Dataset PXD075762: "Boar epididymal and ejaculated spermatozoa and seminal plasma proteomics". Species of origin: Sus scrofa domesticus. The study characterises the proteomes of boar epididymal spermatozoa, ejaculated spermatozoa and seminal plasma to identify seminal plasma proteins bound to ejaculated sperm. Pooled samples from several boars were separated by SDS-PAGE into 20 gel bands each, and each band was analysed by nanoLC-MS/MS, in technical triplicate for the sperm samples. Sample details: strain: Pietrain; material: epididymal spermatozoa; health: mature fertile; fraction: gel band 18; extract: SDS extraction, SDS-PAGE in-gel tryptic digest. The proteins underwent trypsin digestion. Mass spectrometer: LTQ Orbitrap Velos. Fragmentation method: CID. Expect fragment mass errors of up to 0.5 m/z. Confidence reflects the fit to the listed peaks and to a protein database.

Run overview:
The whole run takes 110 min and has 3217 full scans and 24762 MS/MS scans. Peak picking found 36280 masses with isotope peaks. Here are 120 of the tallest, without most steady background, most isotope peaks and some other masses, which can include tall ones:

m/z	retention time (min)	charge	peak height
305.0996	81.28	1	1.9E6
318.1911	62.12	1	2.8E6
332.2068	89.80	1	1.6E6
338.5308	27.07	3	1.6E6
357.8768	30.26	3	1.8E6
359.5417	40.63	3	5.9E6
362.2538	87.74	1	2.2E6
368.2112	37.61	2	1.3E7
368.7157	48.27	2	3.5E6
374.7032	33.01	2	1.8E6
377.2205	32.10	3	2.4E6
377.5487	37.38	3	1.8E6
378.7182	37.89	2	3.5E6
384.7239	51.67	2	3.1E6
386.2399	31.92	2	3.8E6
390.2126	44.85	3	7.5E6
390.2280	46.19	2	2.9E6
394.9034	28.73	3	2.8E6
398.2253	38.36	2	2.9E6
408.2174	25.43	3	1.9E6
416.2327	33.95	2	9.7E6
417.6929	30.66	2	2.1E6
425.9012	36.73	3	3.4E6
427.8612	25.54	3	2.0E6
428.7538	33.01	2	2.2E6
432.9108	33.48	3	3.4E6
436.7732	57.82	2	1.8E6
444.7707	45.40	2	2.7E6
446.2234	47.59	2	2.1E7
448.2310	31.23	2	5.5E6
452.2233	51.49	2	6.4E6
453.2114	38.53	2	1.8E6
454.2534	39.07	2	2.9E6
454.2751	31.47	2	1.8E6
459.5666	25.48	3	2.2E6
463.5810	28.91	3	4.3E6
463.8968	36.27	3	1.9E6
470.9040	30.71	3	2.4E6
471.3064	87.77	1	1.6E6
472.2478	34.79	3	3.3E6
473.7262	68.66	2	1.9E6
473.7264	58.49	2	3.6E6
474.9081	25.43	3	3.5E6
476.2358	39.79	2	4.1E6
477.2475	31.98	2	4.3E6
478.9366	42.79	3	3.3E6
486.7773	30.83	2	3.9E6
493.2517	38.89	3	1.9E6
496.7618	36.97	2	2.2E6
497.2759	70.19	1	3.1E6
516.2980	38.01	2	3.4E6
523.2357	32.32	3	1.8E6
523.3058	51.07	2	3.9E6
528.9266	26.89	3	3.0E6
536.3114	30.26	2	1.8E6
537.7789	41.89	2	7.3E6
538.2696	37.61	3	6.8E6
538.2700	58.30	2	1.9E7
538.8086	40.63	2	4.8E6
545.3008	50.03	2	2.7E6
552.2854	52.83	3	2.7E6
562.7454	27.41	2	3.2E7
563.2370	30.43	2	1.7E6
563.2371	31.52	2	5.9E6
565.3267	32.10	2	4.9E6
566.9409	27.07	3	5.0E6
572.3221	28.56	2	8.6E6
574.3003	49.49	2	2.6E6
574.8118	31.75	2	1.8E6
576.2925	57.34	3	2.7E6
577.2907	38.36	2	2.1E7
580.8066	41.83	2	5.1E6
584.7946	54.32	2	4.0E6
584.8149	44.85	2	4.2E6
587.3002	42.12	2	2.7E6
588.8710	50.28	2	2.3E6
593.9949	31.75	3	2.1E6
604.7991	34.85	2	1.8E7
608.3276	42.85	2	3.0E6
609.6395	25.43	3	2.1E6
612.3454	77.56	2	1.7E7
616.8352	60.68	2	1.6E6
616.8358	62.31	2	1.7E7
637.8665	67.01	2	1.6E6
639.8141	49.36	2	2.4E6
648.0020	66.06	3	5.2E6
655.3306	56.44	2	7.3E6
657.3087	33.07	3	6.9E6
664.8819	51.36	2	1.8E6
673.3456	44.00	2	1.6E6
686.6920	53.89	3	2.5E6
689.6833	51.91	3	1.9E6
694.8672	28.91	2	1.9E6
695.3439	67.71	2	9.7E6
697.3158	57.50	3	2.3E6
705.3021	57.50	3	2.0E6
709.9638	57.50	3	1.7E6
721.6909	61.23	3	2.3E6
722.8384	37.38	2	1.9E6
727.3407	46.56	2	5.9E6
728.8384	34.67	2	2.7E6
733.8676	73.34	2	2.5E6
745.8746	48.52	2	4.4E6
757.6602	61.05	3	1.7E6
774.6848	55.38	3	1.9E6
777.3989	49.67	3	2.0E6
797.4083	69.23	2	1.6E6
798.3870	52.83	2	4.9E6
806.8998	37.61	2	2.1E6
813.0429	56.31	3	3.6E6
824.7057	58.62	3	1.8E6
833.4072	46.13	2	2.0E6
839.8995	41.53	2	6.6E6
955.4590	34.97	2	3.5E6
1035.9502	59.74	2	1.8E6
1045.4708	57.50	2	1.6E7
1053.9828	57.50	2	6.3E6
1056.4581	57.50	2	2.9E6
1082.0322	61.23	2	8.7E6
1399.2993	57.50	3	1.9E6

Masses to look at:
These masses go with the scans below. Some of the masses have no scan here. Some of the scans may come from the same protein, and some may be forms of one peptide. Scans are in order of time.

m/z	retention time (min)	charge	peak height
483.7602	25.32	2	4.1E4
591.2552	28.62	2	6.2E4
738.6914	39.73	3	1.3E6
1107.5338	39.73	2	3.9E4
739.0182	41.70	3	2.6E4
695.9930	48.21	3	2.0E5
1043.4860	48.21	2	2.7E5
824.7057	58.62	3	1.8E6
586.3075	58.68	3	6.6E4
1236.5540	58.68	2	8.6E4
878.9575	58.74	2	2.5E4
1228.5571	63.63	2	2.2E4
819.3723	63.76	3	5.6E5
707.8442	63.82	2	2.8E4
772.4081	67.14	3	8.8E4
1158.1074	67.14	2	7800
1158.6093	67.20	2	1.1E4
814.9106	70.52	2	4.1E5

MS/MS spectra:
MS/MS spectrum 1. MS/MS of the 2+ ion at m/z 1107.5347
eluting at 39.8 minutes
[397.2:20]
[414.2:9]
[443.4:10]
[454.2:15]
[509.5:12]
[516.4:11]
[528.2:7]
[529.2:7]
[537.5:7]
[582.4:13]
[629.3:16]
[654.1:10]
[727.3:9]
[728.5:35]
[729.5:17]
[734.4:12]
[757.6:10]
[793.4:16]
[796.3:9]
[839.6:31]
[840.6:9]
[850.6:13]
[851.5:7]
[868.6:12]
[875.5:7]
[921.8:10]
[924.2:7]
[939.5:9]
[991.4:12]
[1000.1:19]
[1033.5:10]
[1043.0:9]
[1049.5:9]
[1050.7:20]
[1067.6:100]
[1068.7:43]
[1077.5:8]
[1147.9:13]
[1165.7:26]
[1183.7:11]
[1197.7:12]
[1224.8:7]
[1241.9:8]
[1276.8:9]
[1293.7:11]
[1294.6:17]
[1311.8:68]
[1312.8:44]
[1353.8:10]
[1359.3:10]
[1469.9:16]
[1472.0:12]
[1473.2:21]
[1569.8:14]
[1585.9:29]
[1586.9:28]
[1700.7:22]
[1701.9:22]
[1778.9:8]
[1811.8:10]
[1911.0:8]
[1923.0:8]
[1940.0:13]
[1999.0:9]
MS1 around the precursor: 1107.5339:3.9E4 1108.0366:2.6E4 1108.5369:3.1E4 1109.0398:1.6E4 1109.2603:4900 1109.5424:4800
Top candidate: SQANLDNC[Carbamidomethyl]PFPNQPDLQKK
Match confidence: confident
Peak assignments:
516.4 y4
629.3 b6
728.5 y6
729.5 y6 isotope
793.4 y13^2+
839.6 y7-17
840.6 y7-17 isotope
875.5 a8
1000.1 y17^2+
1049.5 y9-18
1050.7 y9-17
1067.6 y9
1068.7 y9 isotope
1197.7 y10-17
1293.7 y11-18
1294.6 y11-17
1311.8 y11
1312.8 y11 isotope
1472.0 y12
1585.9 y13
1586.9 y13 isotope
1700.7 y14
1701.9 y14 isotope
1811.8 b16
1911.0 y16-17
1923.0 b17-17
1940.0 b17
1999.0 y17

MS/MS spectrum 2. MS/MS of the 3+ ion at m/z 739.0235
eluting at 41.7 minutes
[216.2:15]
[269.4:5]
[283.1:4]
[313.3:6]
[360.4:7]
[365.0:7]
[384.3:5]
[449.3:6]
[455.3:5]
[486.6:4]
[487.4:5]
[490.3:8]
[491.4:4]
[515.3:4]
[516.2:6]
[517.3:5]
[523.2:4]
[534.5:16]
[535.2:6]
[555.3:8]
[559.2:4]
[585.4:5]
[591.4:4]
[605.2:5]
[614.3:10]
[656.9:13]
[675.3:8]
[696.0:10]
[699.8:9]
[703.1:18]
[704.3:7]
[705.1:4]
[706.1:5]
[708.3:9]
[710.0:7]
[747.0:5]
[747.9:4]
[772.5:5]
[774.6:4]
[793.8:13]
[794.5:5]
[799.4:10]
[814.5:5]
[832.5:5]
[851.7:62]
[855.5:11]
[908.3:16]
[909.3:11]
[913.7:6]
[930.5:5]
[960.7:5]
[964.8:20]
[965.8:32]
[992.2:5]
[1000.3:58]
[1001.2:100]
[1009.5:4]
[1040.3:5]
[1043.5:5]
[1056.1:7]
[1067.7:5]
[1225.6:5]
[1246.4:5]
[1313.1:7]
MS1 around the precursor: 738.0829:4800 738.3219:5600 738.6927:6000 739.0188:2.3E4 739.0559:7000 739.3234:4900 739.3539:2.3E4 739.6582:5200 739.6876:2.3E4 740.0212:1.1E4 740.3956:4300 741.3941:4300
Top candidate: SQANLDN[Deamidated]C[Carbamidomethyl]PFPNQPDLQKK
Match confidence: doubtful
Close rivals: SQANLDNC[Carbamidomethyl]PFPN[Deamidated]QPDLQKK [doubtful]; SQANLDNC[Carbamidomethyl]PFPNQ[Deamidated]PDLQKK [doubtful]; SQANLDNC[Carbamidomethyl]PFPNQPDLQ[Deamidated]KK [doubtful]
Localization is not certain.
Peak assignments (best match):
216.2 b2
516.2 y4
534.5 y9^2+
614.3 b11-18^2+ or y5-17
793.8 y13^2+
851.7 y14^2+
908.3 y15^2+
964.8 y16^2+
1000.3 y17^2+
1067.7 y9

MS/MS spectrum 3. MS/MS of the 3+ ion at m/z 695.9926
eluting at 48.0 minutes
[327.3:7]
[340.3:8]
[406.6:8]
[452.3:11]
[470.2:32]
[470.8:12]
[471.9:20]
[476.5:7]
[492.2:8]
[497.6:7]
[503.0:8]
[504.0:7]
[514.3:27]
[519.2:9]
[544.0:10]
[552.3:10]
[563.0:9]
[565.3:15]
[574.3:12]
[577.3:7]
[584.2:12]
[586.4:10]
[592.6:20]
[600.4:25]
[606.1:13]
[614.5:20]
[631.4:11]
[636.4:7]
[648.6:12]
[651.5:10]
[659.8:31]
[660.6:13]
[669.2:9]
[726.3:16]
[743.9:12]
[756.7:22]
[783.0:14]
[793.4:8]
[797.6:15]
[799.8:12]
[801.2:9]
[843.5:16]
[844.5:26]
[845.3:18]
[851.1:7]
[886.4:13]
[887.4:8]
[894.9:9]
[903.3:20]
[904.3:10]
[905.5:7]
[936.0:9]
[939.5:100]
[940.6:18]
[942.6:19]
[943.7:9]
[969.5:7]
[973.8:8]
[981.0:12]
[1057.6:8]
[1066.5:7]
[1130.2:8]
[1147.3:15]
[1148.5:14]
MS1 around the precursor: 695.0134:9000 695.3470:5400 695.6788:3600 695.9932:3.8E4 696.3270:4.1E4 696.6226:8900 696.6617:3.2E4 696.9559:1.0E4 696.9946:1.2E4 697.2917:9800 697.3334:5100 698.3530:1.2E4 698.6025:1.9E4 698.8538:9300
Compared with scan 1, this peptide measures about 128.10 Da lighter. Moved by the same mass, divided by the ion's charge: that scan's y6 to 600.4 (y5 here), y9 to 939.5 (y8 here), y17^2+ to 936.0 (y16^2+ here).
Top candidate: SQANLDNC[Carbamidomethyl]PFPNQPDLQK
Match confidence: fairly confident
Peak assignments:
470.2 y8^2+
514.3 b5
544.0 y9^2+
565.3 b10-18^2+
574.3 b10^2+
592.6 y10^2+
600.4 y5
726.3 b7-17
743.9 b13^2+
843.5 y14^2+
886.4 b8-17
887.4 b8-17 isotope
903.3 b8
904.3 b8 isotope
936.0 y16^2+
939.5 y8
940.6 y8 isotope

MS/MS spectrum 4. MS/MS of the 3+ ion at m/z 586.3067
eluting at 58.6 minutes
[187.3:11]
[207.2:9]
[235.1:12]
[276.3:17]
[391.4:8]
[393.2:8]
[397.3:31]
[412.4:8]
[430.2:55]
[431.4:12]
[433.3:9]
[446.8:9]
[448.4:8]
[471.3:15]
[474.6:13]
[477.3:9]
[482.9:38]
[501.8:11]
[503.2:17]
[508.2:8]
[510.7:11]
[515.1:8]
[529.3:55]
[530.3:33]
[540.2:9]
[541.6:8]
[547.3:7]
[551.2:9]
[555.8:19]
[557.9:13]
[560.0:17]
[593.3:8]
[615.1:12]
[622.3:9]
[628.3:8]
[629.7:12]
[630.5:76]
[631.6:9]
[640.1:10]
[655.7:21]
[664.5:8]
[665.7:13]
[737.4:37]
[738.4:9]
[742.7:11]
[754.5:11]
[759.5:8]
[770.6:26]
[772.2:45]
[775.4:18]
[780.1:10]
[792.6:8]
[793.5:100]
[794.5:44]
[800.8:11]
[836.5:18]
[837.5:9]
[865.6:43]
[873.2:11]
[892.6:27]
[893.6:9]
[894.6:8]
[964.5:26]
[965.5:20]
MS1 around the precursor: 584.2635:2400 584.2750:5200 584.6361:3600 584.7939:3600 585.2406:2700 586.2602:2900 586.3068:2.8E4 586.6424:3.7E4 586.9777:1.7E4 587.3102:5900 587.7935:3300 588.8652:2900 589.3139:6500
Top candidate: KTLC[Carbamidomethyl]SFQVYTVPWK
Match confidence: confident
Peak assignments:
397.3 y6^2+
412.4 y3-18
430.2 y3
431.4 y3 isotope
433.3 b7^2+
446.8 y7^2+
482.9 b8^2+
503.2 b4
510.7 y8^2+
529.3 y4
615.1 b10^2+
630.5 y5
631.6 y5 isotope
664.5 b11^2+
737.4 b6
738.4 b6 isotope
775.4 y6-18
793.5 y6
794.5 y6 isotope
865.6 b7
892.6 y7
893.6 y7 isotope
964.5 b8
965.5 b8 isotope

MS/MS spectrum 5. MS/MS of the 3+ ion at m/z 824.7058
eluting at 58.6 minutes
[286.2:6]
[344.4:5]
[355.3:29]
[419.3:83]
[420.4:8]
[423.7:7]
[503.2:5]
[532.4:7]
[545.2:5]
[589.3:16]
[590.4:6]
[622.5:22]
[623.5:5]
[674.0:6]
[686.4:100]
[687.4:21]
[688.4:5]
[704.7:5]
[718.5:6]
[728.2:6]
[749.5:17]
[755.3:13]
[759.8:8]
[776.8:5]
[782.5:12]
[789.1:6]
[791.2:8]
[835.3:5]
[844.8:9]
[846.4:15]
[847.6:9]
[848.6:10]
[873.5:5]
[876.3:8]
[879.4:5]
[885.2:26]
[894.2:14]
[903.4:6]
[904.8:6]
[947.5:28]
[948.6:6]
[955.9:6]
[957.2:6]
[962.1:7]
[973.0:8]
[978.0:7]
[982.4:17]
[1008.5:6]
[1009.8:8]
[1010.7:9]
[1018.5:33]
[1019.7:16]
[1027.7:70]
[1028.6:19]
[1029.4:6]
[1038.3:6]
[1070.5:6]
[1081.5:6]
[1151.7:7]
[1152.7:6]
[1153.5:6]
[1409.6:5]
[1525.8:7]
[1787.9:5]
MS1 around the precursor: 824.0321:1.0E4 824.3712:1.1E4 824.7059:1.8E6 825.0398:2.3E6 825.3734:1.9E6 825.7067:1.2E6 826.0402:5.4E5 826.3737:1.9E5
Top candidate: VKDC[Carbamidomethyl]VFC[Carbamidomethyl]ELTDSATC[Carbamidomethyl]PGIPM[Oxidation]R
Match confidence: fairly confident
Peak assignments:
419.3 y3
420.4 y3 isotope
423.7 y7^2+
503.2 b4
532.4 y4
589.3 y5
590.4 y5 isotope
686.4 y6
687.4 y6 isotope
749.5 b6
782.5 y14^2+
846.4 y7
847.6 y7 isotope
885.2 b15-18^2+ or b15-17^2+
894.2 b15^2+
947.5 y8
948.6 y8 isotope
962.1 b17-18^2+
1018.5 y9
1019.7 y9 isotope
1027.7 b18^2+
1038.3 b8
1151.7 b9
1152.7 b9 isotope
1525.8 b13

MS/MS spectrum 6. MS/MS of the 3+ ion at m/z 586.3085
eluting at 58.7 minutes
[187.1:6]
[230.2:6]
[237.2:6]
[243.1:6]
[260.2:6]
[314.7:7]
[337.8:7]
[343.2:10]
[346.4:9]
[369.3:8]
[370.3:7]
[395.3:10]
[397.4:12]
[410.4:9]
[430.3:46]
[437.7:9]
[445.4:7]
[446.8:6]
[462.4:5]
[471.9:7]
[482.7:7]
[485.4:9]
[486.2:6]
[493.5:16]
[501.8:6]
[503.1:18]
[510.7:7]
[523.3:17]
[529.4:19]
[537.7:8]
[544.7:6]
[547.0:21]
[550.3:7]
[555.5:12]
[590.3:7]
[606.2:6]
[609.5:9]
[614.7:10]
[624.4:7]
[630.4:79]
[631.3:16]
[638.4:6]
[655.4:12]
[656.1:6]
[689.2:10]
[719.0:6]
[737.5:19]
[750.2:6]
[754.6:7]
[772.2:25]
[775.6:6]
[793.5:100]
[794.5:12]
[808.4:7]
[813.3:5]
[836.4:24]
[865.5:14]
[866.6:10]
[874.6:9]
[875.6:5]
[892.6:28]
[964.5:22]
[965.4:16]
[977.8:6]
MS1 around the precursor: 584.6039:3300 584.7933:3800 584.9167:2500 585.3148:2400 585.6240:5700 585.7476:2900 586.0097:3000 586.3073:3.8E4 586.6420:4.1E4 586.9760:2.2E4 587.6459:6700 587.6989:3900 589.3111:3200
The same precursor as scan 4 and at about the same time. The peaks in common include that scan's b8^2+, y3, y4, y5, y6, y6^2+, y7 and y7^2+.
Top candidate: KTLC[Carbamidomethyl]SFQVYTVPWK
Match confidence: confident
Peak assignments:
230.2 b2
343.2 b3
369.3 b6^2+
397.4 y6^2+
430.3 y3
446.8 y7^2+
482.7 b8^2+
485.4 b4-18
529.4 y4
555.5 b9-18^2+
590.3 b5
630.4 y5
631.3 y5 isotope
655.4 b11-18^2+
737.5 b6
793.5 y6
794.5 y6 isotope
865.5 b7
866.6 b7 isotope
874.6 y7-18
875.6 y7-18 isotope
892.6 y7
964.5 b8
965.4 b8 isotope

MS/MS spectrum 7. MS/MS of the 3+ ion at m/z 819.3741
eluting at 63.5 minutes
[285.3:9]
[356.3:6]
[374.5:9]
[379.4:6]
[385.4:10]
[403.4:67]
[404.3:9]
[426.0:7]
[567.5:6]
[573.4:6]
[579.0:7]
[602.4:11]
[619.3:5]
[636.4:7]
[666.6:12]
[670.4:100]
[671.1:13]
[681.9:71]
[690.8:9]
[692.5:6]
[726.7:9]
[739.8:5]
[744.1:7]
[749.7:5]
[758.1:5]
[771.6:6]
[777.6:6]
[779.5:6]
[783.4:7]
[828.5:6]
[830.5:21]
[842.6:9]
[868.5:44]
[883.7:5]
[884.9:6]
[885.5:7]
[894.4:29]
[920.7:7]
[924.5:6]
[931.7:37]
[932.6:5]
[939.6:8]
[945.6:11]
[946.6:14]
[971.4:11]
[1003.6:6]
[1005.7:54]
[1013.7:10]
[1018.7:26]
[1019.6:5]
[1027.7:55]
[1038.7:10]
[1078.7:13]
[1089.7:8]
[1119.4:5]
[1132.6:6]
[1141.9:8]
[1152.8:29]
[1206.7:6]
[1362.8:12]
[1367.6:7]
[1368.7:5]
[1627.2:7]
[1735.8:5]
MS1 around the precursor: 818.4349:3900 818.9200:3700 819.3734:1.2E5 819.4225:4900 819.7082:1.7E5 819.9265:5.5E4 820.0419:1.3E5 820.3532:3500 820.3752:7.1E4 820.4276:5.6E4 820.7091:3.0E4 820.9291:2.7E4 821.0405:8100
Relative to scan 5, the neutral mass is about 16.00 Da lighter. Recurring here: that scan's b6, b8, b15^2+ and b18^2+. Moved by the same mass: scan 5's y3 to 403.4, y5 to 573.4, y6 to 670.4, y7 to 830.5, y8 to 931.7.
Top candidate: VKDC[Carbamidomethyl]VFC[Carbamidomethyl]ELTDSATC[Carbamidomethyl]PGIPMR
Match confidence: confident
Peak assignments:
385.4 y3-18
403.4 y3
404.3 y3 isotope
573.4 y5
602.4 b5
670.4 y6
749.7 b6
830.5 y7
894.4 b15^2+
931.7 y8
932.6 y8 isotope
971.4 b17^2+
1018.7 b18-18^2+
1027.7 b18^2+
1038.7 b8
1089.7 y10
1132.6 b20-18^2+
1141.9 b20^2+
1367.6 b11
1368.7 b11 isotope

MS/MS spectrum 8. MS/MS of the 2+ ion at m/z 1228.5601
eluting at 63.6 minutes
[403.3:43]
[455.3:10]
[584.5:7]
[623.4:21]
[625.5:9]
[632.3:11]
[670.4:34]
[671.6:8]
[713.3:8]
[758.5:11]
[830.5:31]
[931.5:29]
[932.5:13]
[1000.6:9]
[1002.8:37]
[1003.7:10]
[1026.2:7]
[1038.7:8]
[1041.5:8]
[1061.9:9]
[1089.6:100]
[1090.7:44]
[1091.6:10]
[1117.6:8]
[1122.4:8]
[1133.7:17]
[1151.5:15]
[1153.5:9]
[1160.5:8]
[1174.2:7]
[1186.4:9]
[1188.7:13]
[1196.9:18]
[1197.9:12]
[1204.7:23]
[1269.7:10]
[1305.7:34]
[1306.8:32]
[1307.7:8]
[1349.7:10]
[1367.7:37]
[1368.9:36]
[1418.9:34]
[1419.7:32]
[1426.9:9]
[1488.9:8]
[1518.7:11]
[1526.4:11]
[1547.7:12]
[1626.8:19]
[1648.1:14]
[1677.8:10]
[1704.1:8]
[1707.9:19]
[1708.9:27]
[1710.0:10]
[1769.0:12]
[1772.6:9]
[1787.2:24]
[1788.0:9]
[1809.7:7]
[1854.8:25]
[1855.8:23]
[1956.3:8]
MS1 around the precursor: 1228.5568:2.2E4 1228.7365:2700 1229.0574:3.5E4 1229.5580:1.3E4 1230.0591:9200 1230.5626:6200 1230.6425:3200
Same neutral mass as scan 7, at another charge and at about the same time. The peaks in common include that scan's b8, b11, y3, y6, y7, y8 and y10.
Top candidate: VKDC[Carbamidomethyl]VFC[Carbamidomethyl]ELTDSATC[Carbamidomethyl]PGIPMR
Match confidence: confident
Peak assignments:
403.3 y3
584.5 b5-18
670.4 y6
671.6 y6 isotope
830.5 y7
931.5 y8
932.5 y8 isotope
1038.7 b8
1089.6 y10
1090.7 y10 isotope
1133.7 b9-18
1151.5 b9
1204.7 y11
1305.7 y12
1306.8 y12 isotope
1349.7 b11-18
1367.7 b11
1368.9 b11 isotope
1418.9 y13
1419.7 y13 isotope
1547.7 y14
1626.8 b14
1707.9 y15
1854.8 y16
1855.8 y16 isotope

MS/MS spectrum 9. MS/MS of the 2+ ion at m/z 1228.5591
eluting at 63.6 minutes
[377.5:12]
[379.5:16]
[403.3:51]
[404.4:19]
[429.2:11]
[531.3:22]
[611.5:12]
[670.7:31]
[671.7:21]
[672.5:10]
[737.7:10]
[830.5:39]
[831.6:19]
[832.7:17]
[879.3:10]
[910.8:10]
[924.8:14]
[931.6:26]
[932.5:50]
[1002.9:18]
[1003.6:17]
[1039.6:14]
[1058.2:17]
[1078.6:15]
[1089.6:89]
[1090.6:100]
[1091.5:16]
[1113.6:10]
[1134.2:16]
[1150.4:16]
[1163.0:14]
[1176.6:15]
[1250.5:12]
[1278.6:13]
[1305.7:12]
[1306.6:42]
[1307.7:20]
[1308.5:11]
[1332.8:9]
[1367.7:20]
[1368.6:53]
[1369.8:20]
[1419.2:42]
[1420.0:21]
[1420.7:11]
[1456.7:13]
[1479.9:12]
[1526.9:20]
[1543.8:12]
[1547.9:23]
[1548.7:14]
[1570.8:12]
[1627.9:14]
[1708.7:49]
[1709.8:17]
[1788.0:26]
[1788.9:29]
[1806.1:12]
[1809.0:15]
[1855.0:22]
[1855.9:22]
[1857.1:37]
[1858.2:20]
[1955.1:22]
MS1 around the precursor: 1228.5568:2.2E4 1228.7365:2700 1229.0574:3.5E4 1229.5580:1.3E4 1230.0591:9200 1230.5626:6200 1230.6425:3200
The same precursor as scan 8 and at about the same time. Shared peaks include scan 8's y3, y6, y7, y8, y10, y12, y14 and y16.
Top candidate: VKDC[Carbamidomethyl]VFC[Carbamidomethyl]ELTDSATC[Carbamidomethyl]PGIPMR
Match confidence: confident
Peak assignments:
403.3 y3
404.4 y3 isotope
670.7 y6
830.5 y7
831.6 y7 isotope
931.6 y8
1089.6 y10
1305.7 y12
1367.7 b11
1547.9 y14
1548.7 y14 isotope
1855.0 y16
1855.9 y16 isotope

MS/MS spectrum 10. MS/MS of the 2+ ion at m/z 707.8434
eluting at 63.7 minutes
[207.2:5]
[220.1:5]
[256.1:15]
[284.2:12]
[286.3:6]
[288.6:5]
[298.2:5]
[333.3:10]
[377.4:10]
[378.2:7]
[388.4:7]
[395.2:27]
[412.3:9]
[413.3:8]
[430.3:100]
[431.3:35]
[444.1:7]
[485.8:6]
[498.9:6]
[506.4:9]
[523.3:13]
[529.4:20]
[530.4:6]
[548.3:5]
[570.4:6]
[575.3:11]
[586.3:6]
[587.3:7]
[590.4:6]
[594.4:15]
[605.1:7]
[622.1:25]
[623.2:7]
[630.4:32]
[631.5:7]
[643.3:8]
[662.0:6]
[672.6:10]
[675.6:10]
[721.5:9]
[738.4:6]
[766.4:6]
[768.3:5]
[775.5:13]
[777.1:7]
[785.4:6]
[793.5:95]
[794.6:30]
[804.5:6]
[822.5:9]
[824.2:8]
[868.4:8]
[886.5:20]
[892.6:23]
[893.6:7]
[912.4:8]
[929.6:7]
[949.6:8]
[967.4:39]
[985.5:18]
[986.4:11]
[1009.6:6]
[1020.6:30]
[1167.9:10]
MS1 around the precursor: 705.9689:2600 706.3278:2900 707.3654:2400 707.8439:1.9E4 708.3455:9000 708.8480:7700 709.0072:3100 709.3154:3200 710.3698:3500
Compared with scan 4, the neutral mass is about 342.23 Da lighter. The peaks in common include that scan's y3, y4, y5, y6 and y7. Shifted by that mass: scan 4's b6 to 395.2 (b3 here), b7 to 523.3 (b4 here).
Top candidate: C[Carbamidomethyl]SFQVYTVPWK
Match confidence: confident
Peak assignments:
220.1 a2
333.3 y2
377.4 b3-18
395.2 b3
412.3 y3-18
430.3 y3
431.3 y3 isotope
506.4 b4-17
523.3 b4
529.4 y4
530.4 y4 isotope
594.4 a5
630.4 y5
631.5 y5 isotope
768.3 b6-17
775.5 y6-18
785.4 b6
793.5 y6
794.6 y6 isotope
868.4 b7-18
886.5 b7
892.6 y7
893.6 y7 isotope
967.4 b8-18
985.5 b8
986.4 b8 isotope
1020.6 y8
1167.9 y9

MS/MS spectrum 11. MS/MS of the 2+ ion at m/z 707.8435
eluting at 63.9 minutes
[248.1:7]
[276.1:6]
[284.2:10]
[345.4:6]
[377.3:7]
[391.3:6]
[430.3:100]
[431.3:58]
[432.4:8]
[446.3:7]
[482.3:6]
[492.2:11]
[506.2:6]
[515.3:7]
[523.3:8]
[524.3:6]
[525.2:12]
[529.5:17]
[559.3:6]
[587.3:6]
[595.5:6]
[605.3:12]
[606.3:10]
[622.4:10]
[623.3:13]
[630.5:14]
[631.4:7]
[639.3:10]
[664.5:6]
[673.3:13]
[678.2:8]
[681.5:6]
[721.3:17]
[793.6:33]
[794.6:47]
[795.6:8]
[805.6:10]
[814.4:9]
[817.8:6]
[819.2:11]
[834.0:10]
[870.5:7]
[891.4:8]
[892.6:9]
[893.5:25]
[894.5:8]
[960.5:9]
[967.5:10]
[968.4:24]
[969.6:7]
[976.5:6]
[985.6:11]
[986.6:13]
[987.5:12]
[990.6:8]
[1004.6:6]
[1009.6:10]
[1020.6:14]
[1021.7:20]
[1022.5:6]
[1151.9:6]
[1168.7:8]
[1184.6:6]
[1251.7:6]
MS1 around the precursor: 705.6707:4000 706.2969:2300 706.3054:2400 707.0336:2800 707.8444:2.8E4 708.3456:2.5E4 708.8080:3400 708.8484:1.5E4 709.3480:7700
The same precursor as scan 10 and at about the same time. Shared peaks include scan 10's b4, b8, y3, y4, y5, y6, y7 and y8.
Top candidate: C[Carbamidomethyl]SFQVYTVPWK
Match confidence: confident
Peak assignments:
248.1 b2
377.3 b3-18
430.3 y3
506.2 b4-17
523.3 b4
529.5 y4
605.3 b5-17
622.4 b5
630.5 y5
631.4 y5 isotope
793.6 y6
892.6 y7
967.5 b8-18
968.4 b8-17
969.6 b8-17 isotope
985.6 b8
1020.6 y8
1251.7 b10-17

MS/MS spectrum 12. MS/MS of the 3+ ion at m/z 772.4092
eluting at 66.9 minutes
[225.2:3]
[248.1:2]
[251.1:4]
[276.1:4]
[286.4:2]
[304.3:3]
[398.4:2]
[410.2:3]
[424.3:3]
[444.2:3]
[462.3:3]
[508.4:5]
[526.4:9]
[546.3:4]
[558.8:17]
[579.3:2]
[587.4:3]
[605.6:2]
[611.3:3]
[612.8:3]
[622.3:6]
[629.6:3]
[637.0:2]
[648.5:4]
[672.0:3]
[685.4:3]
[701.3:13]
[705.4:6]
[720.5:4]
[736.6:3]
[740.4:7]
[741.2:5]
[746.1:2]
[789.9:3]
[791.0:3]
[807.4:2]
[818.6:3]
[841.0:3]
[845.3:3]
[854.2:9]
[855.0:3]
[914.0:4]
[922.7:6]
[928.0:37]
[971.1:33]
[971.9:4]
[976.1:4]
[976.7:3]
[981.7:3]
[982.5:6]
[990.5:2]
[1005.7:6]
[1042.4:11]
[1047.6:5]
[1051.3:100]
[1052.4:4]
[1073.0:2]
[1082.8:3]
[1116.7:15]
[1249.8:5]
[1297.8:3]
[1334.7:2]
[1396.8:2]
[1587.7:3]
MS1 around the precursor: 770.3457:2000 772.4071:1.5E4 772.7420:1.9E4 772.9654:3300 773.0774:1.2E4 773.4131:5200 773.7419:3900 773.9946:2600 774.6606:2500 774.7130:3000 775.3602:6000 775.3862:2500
Top candidate: TLC[Carbamidomethyl]SFQVYTVPWKGTTSLVK
Match confidence: fairly confident
Peak assignments:
444.2 b4-18
462.3 b4
558.8 y10^2+
648.5 y6
701.3 y18^3+
705.4 y7
740.4 y13^2+
789.9 y14^2+
854.2 y15^2+
928.0 y16^2+
971.1 y17^2+
982.5 b8-17
1042.4 y18-18^2+ or y18-17^2+
1051.3 y18^2+
1116.7 y10

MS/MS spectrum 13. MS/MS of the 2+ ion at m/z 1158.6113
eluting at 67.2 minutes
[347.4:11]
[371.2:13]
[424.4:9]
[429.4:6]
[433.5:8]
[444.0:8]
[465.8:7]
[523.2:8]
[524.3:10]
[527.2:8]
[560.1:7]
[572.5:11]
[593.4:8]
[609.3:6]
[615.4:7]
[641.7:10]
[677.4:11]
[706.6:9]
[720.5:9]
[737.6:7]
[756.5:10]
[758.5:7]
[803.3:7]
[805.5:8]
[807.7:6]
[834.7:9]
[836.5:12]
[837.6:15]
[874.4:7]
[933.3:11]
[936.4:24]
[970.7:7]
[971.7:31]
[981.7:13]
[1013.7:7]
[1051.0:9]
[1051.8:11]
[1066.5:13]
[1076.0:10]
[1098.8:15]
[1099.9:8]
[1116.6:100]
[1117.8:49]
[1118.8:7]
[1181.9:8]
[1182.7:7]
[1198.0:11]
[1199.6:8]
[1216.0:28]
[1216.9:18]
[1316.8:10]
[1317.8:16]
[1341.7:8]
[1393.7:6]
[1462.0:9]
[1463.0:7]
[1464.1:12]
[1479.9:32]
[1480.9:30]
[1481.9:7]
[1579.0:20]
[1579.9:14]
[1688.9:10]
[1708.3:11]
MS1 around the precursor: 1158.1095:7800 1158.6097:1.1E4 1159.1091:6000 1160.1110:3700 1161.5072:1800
Top candidate: TLC[Carbamidomethyl]SFQVYTVPWKGTTSLVK via the M+1 peak
Match confidence: confident
Peak assignments:
347.4 a3
429.4 y4-17
609.3 b5
720.5 b6-17
737.6 b6
834.7 b14^2+
836.5 b7
981.7 b8-18
1098.8 y10-18 or y19-18^2+
1116.6 y10
1117.8 y10 isotope
1199.6 b10
1216.0 y11
1216.9 y11 isotope
1316.8 y12
1462.0 y13-18
1479.9 y13
1480.9 y13 isotope
1579.0 y14
1579.9 y14 isotope

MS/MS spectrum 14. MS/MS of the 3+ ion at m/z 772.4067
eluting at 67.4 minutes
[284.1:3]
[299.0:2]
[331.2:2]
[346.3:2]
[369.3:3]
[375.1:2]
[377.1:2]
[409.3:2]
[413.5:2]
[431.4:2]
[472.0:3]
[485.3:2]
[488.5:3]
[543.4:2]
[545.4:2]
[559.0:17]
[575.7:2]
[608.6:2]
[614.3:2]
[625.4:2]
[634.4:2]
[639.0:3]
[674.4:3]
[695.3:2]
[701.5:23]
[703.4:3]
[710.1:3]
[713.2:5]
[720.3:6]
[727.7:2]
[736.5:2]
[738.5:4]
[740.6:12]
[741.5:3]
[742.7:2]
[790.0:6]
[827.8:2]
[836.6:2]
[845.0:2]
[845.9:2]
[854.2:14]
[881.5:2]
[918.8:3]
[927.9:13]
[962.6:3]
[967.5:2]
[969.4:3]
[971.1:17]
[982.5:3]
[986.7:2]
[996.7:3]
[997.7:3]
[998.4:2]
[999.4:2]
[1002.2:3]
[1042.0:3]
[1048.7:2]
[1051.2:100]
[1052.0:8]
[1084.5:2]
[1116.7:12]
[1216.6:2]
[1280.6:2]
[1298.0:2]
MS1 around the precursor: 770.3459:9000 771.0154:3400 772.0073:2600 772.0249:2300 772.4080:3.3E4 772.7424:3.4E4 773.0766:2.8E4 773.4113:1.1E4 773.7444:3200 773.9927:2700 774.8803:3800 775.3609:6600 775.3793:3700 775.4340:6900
The same precursor as scan 12 and at about the same time. Shared peaks include scan 12's y10^2+, y13^2+, y14^2+, y15^2+, y16^2+, y17^2+, y18^2+ and y18^3+.
Top candidate: TLC[Carbamidomethyl]SFQVYTVPWKGTTSLVK
Match confidence: fairly confident
Peak assignments:
559.0 y10^2+
701.5 y18^3+
720.3 b6-17
740.6 y13^2+
790.0 y14^2+
854.2 y15^2+
927.9 y16^2+
971.1 y17^2+
982.5 b8-17
1051.2 y18^2+
1116.7 y10

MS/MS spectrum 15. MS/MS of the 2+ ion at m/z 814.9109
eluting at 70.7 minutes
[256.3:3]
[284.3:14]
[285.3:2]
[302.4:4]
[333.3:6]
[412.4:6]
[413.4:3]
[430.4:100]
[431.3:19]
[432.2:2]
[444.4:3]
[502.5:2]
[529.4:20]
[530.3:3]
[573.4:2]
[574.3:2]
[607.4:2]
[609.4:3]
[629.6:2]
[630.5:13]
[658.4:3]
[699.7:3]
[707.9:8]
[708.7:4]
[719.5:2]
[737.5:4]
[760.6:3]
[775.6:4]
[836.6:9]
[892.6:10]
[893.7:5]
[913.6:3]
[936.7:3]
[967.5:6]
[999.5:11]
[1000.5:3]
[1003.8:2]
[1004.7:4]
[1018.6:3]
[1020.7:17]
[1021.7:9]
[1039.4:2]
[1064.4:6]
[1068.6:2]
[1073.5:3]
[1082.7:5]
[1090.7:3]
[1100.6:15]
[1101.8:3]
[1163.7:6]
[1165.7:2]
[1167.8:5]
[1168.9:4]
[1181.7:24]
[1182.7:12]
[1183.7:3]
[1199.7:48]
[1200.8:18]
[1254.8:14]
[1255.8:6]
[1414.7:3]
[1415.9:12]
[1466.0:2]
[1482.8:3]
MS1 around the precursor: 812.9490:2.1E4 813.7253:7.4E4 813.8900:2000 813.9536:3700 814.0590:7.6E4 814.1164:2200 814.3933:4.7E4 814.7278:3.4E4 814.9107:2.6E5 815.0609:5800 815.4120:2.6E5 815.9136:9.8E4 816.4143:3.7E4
Compared with scan 4, this peptide measures about 128.09 Da lighter. The peaks in common include scan 4's y3, y4, y5 and y7. Shifted by that mass: that scan's b6 to 609.4 (b5 here), b7 to 737.5 (b6 here), b8 to 836.6 (b7 here).
Top candidate: TLC[Carbamidomethyl]SFQVYTVPWK
Match confidence: confident
Peak assignments:
333.3 y2
412.4 y3-18
430.4 y3
431.3 y3 isotope
444.4 b4-18
529.4 y4
530.3 y4 isotope
609.4 b5
630.5 y5
707.9 y11^2+
719.5 b6-18
737.5 b6
775.6 y6-18
836.6 b7
892.6 y7
893.7 y7 isotope
999.5 b8
1000.5 b8 isotope
1020.7 y8
1021.7 y8 isotope
1082.7 b9-18
1100.6 b9
1167.8 y9
1168.9 y9 isotope
1181.7 b10-18
1199.7 b10
1200.8 b10 isotope
1254.8 y10
1255.8 y10 isotope
1482.8 b12

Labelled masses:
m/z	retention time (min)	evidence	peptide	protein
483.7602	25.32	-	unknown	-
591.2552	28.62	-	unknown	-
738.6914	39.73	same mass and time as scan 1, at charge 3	SQANLDNC[Carbamidomethyl]PFPNQPDLQKK	CST3
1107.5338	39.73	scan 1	SQANLDNC[Carbamidomethyl]PFPNQPDLQKK	CST3
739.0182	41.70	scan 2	SQANLDN[Deamidated]C[Carbamidomethyl]PFPNQPDLQKK (only a guess)	CST3, if the peptide is right
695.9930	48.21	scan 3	SQANLDNC[Carbamidomethyl]PFPNQPDLQK	CST3
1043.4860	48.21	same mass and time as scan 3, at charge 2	SQANLDNC[Carbamidomethyl]PFPNQPDLQK	CST3
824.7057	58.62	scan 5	VKDC[Carbamidomethyl]VFC[Carbamidomethyl]ELTDSATC[Carbamidomethyl]PGIPM[Oxidation]R	SPACA4
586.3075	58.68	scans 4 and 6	KTLC[Carbamidomethyl]SFQVYTVPWK	CST3
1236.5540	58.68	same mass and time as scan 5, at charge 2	VKDC[Carbamidomethyl]VFC[Carbamidomethyl]ELTDSATC[Carbamidomethyl]PGIPM[Oxidation]R	SPACA4
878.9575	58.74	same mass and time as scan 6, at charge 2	KTLC[Carbamidomethyl]SFQVYTVPWK	CST3
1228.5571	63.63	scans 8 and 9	VKDC[Carbamidomethyl]VFC[Carbamidomethyl]ELTDSATC[Carbamidomethyl]PGIPMR	SPACA4
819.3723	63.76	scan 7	VKDC[Carbamidomethyl]VFC[Carbamidomethyl]ELTDSATC[Carbamidomethyl]PGIPMR	SPACA4
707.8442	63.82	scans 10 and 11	C[Carbamidomethyl]SFQVYTVPWK	CST3
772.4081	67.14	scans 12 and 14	TLC[Carbamidomethyl]SFQVYTVPWKGTTSLVK	CST3
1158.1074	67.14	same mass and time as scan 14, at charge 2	TLC[Carbamidomethyl]SFQVYTVPWKGTTSLVK	CST3
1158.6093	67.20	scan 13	TLC[Carbamidomethyl]SFQVYTVPWKGTTSLVK via the M+1 peak	CST3
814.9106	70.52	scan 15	TLC[Carbamidomethyl]SFQVYTVPWK	CST3

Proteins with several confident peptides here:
- Scans 1, 3, 4, 6, 10, 11, 12, 13, 14 and 15: 6 peptides of Cystatin C (CST3, A0A8D1FEU4). These scans cover residues 151-189 of its 195 residues. Scan 2 may belong here too.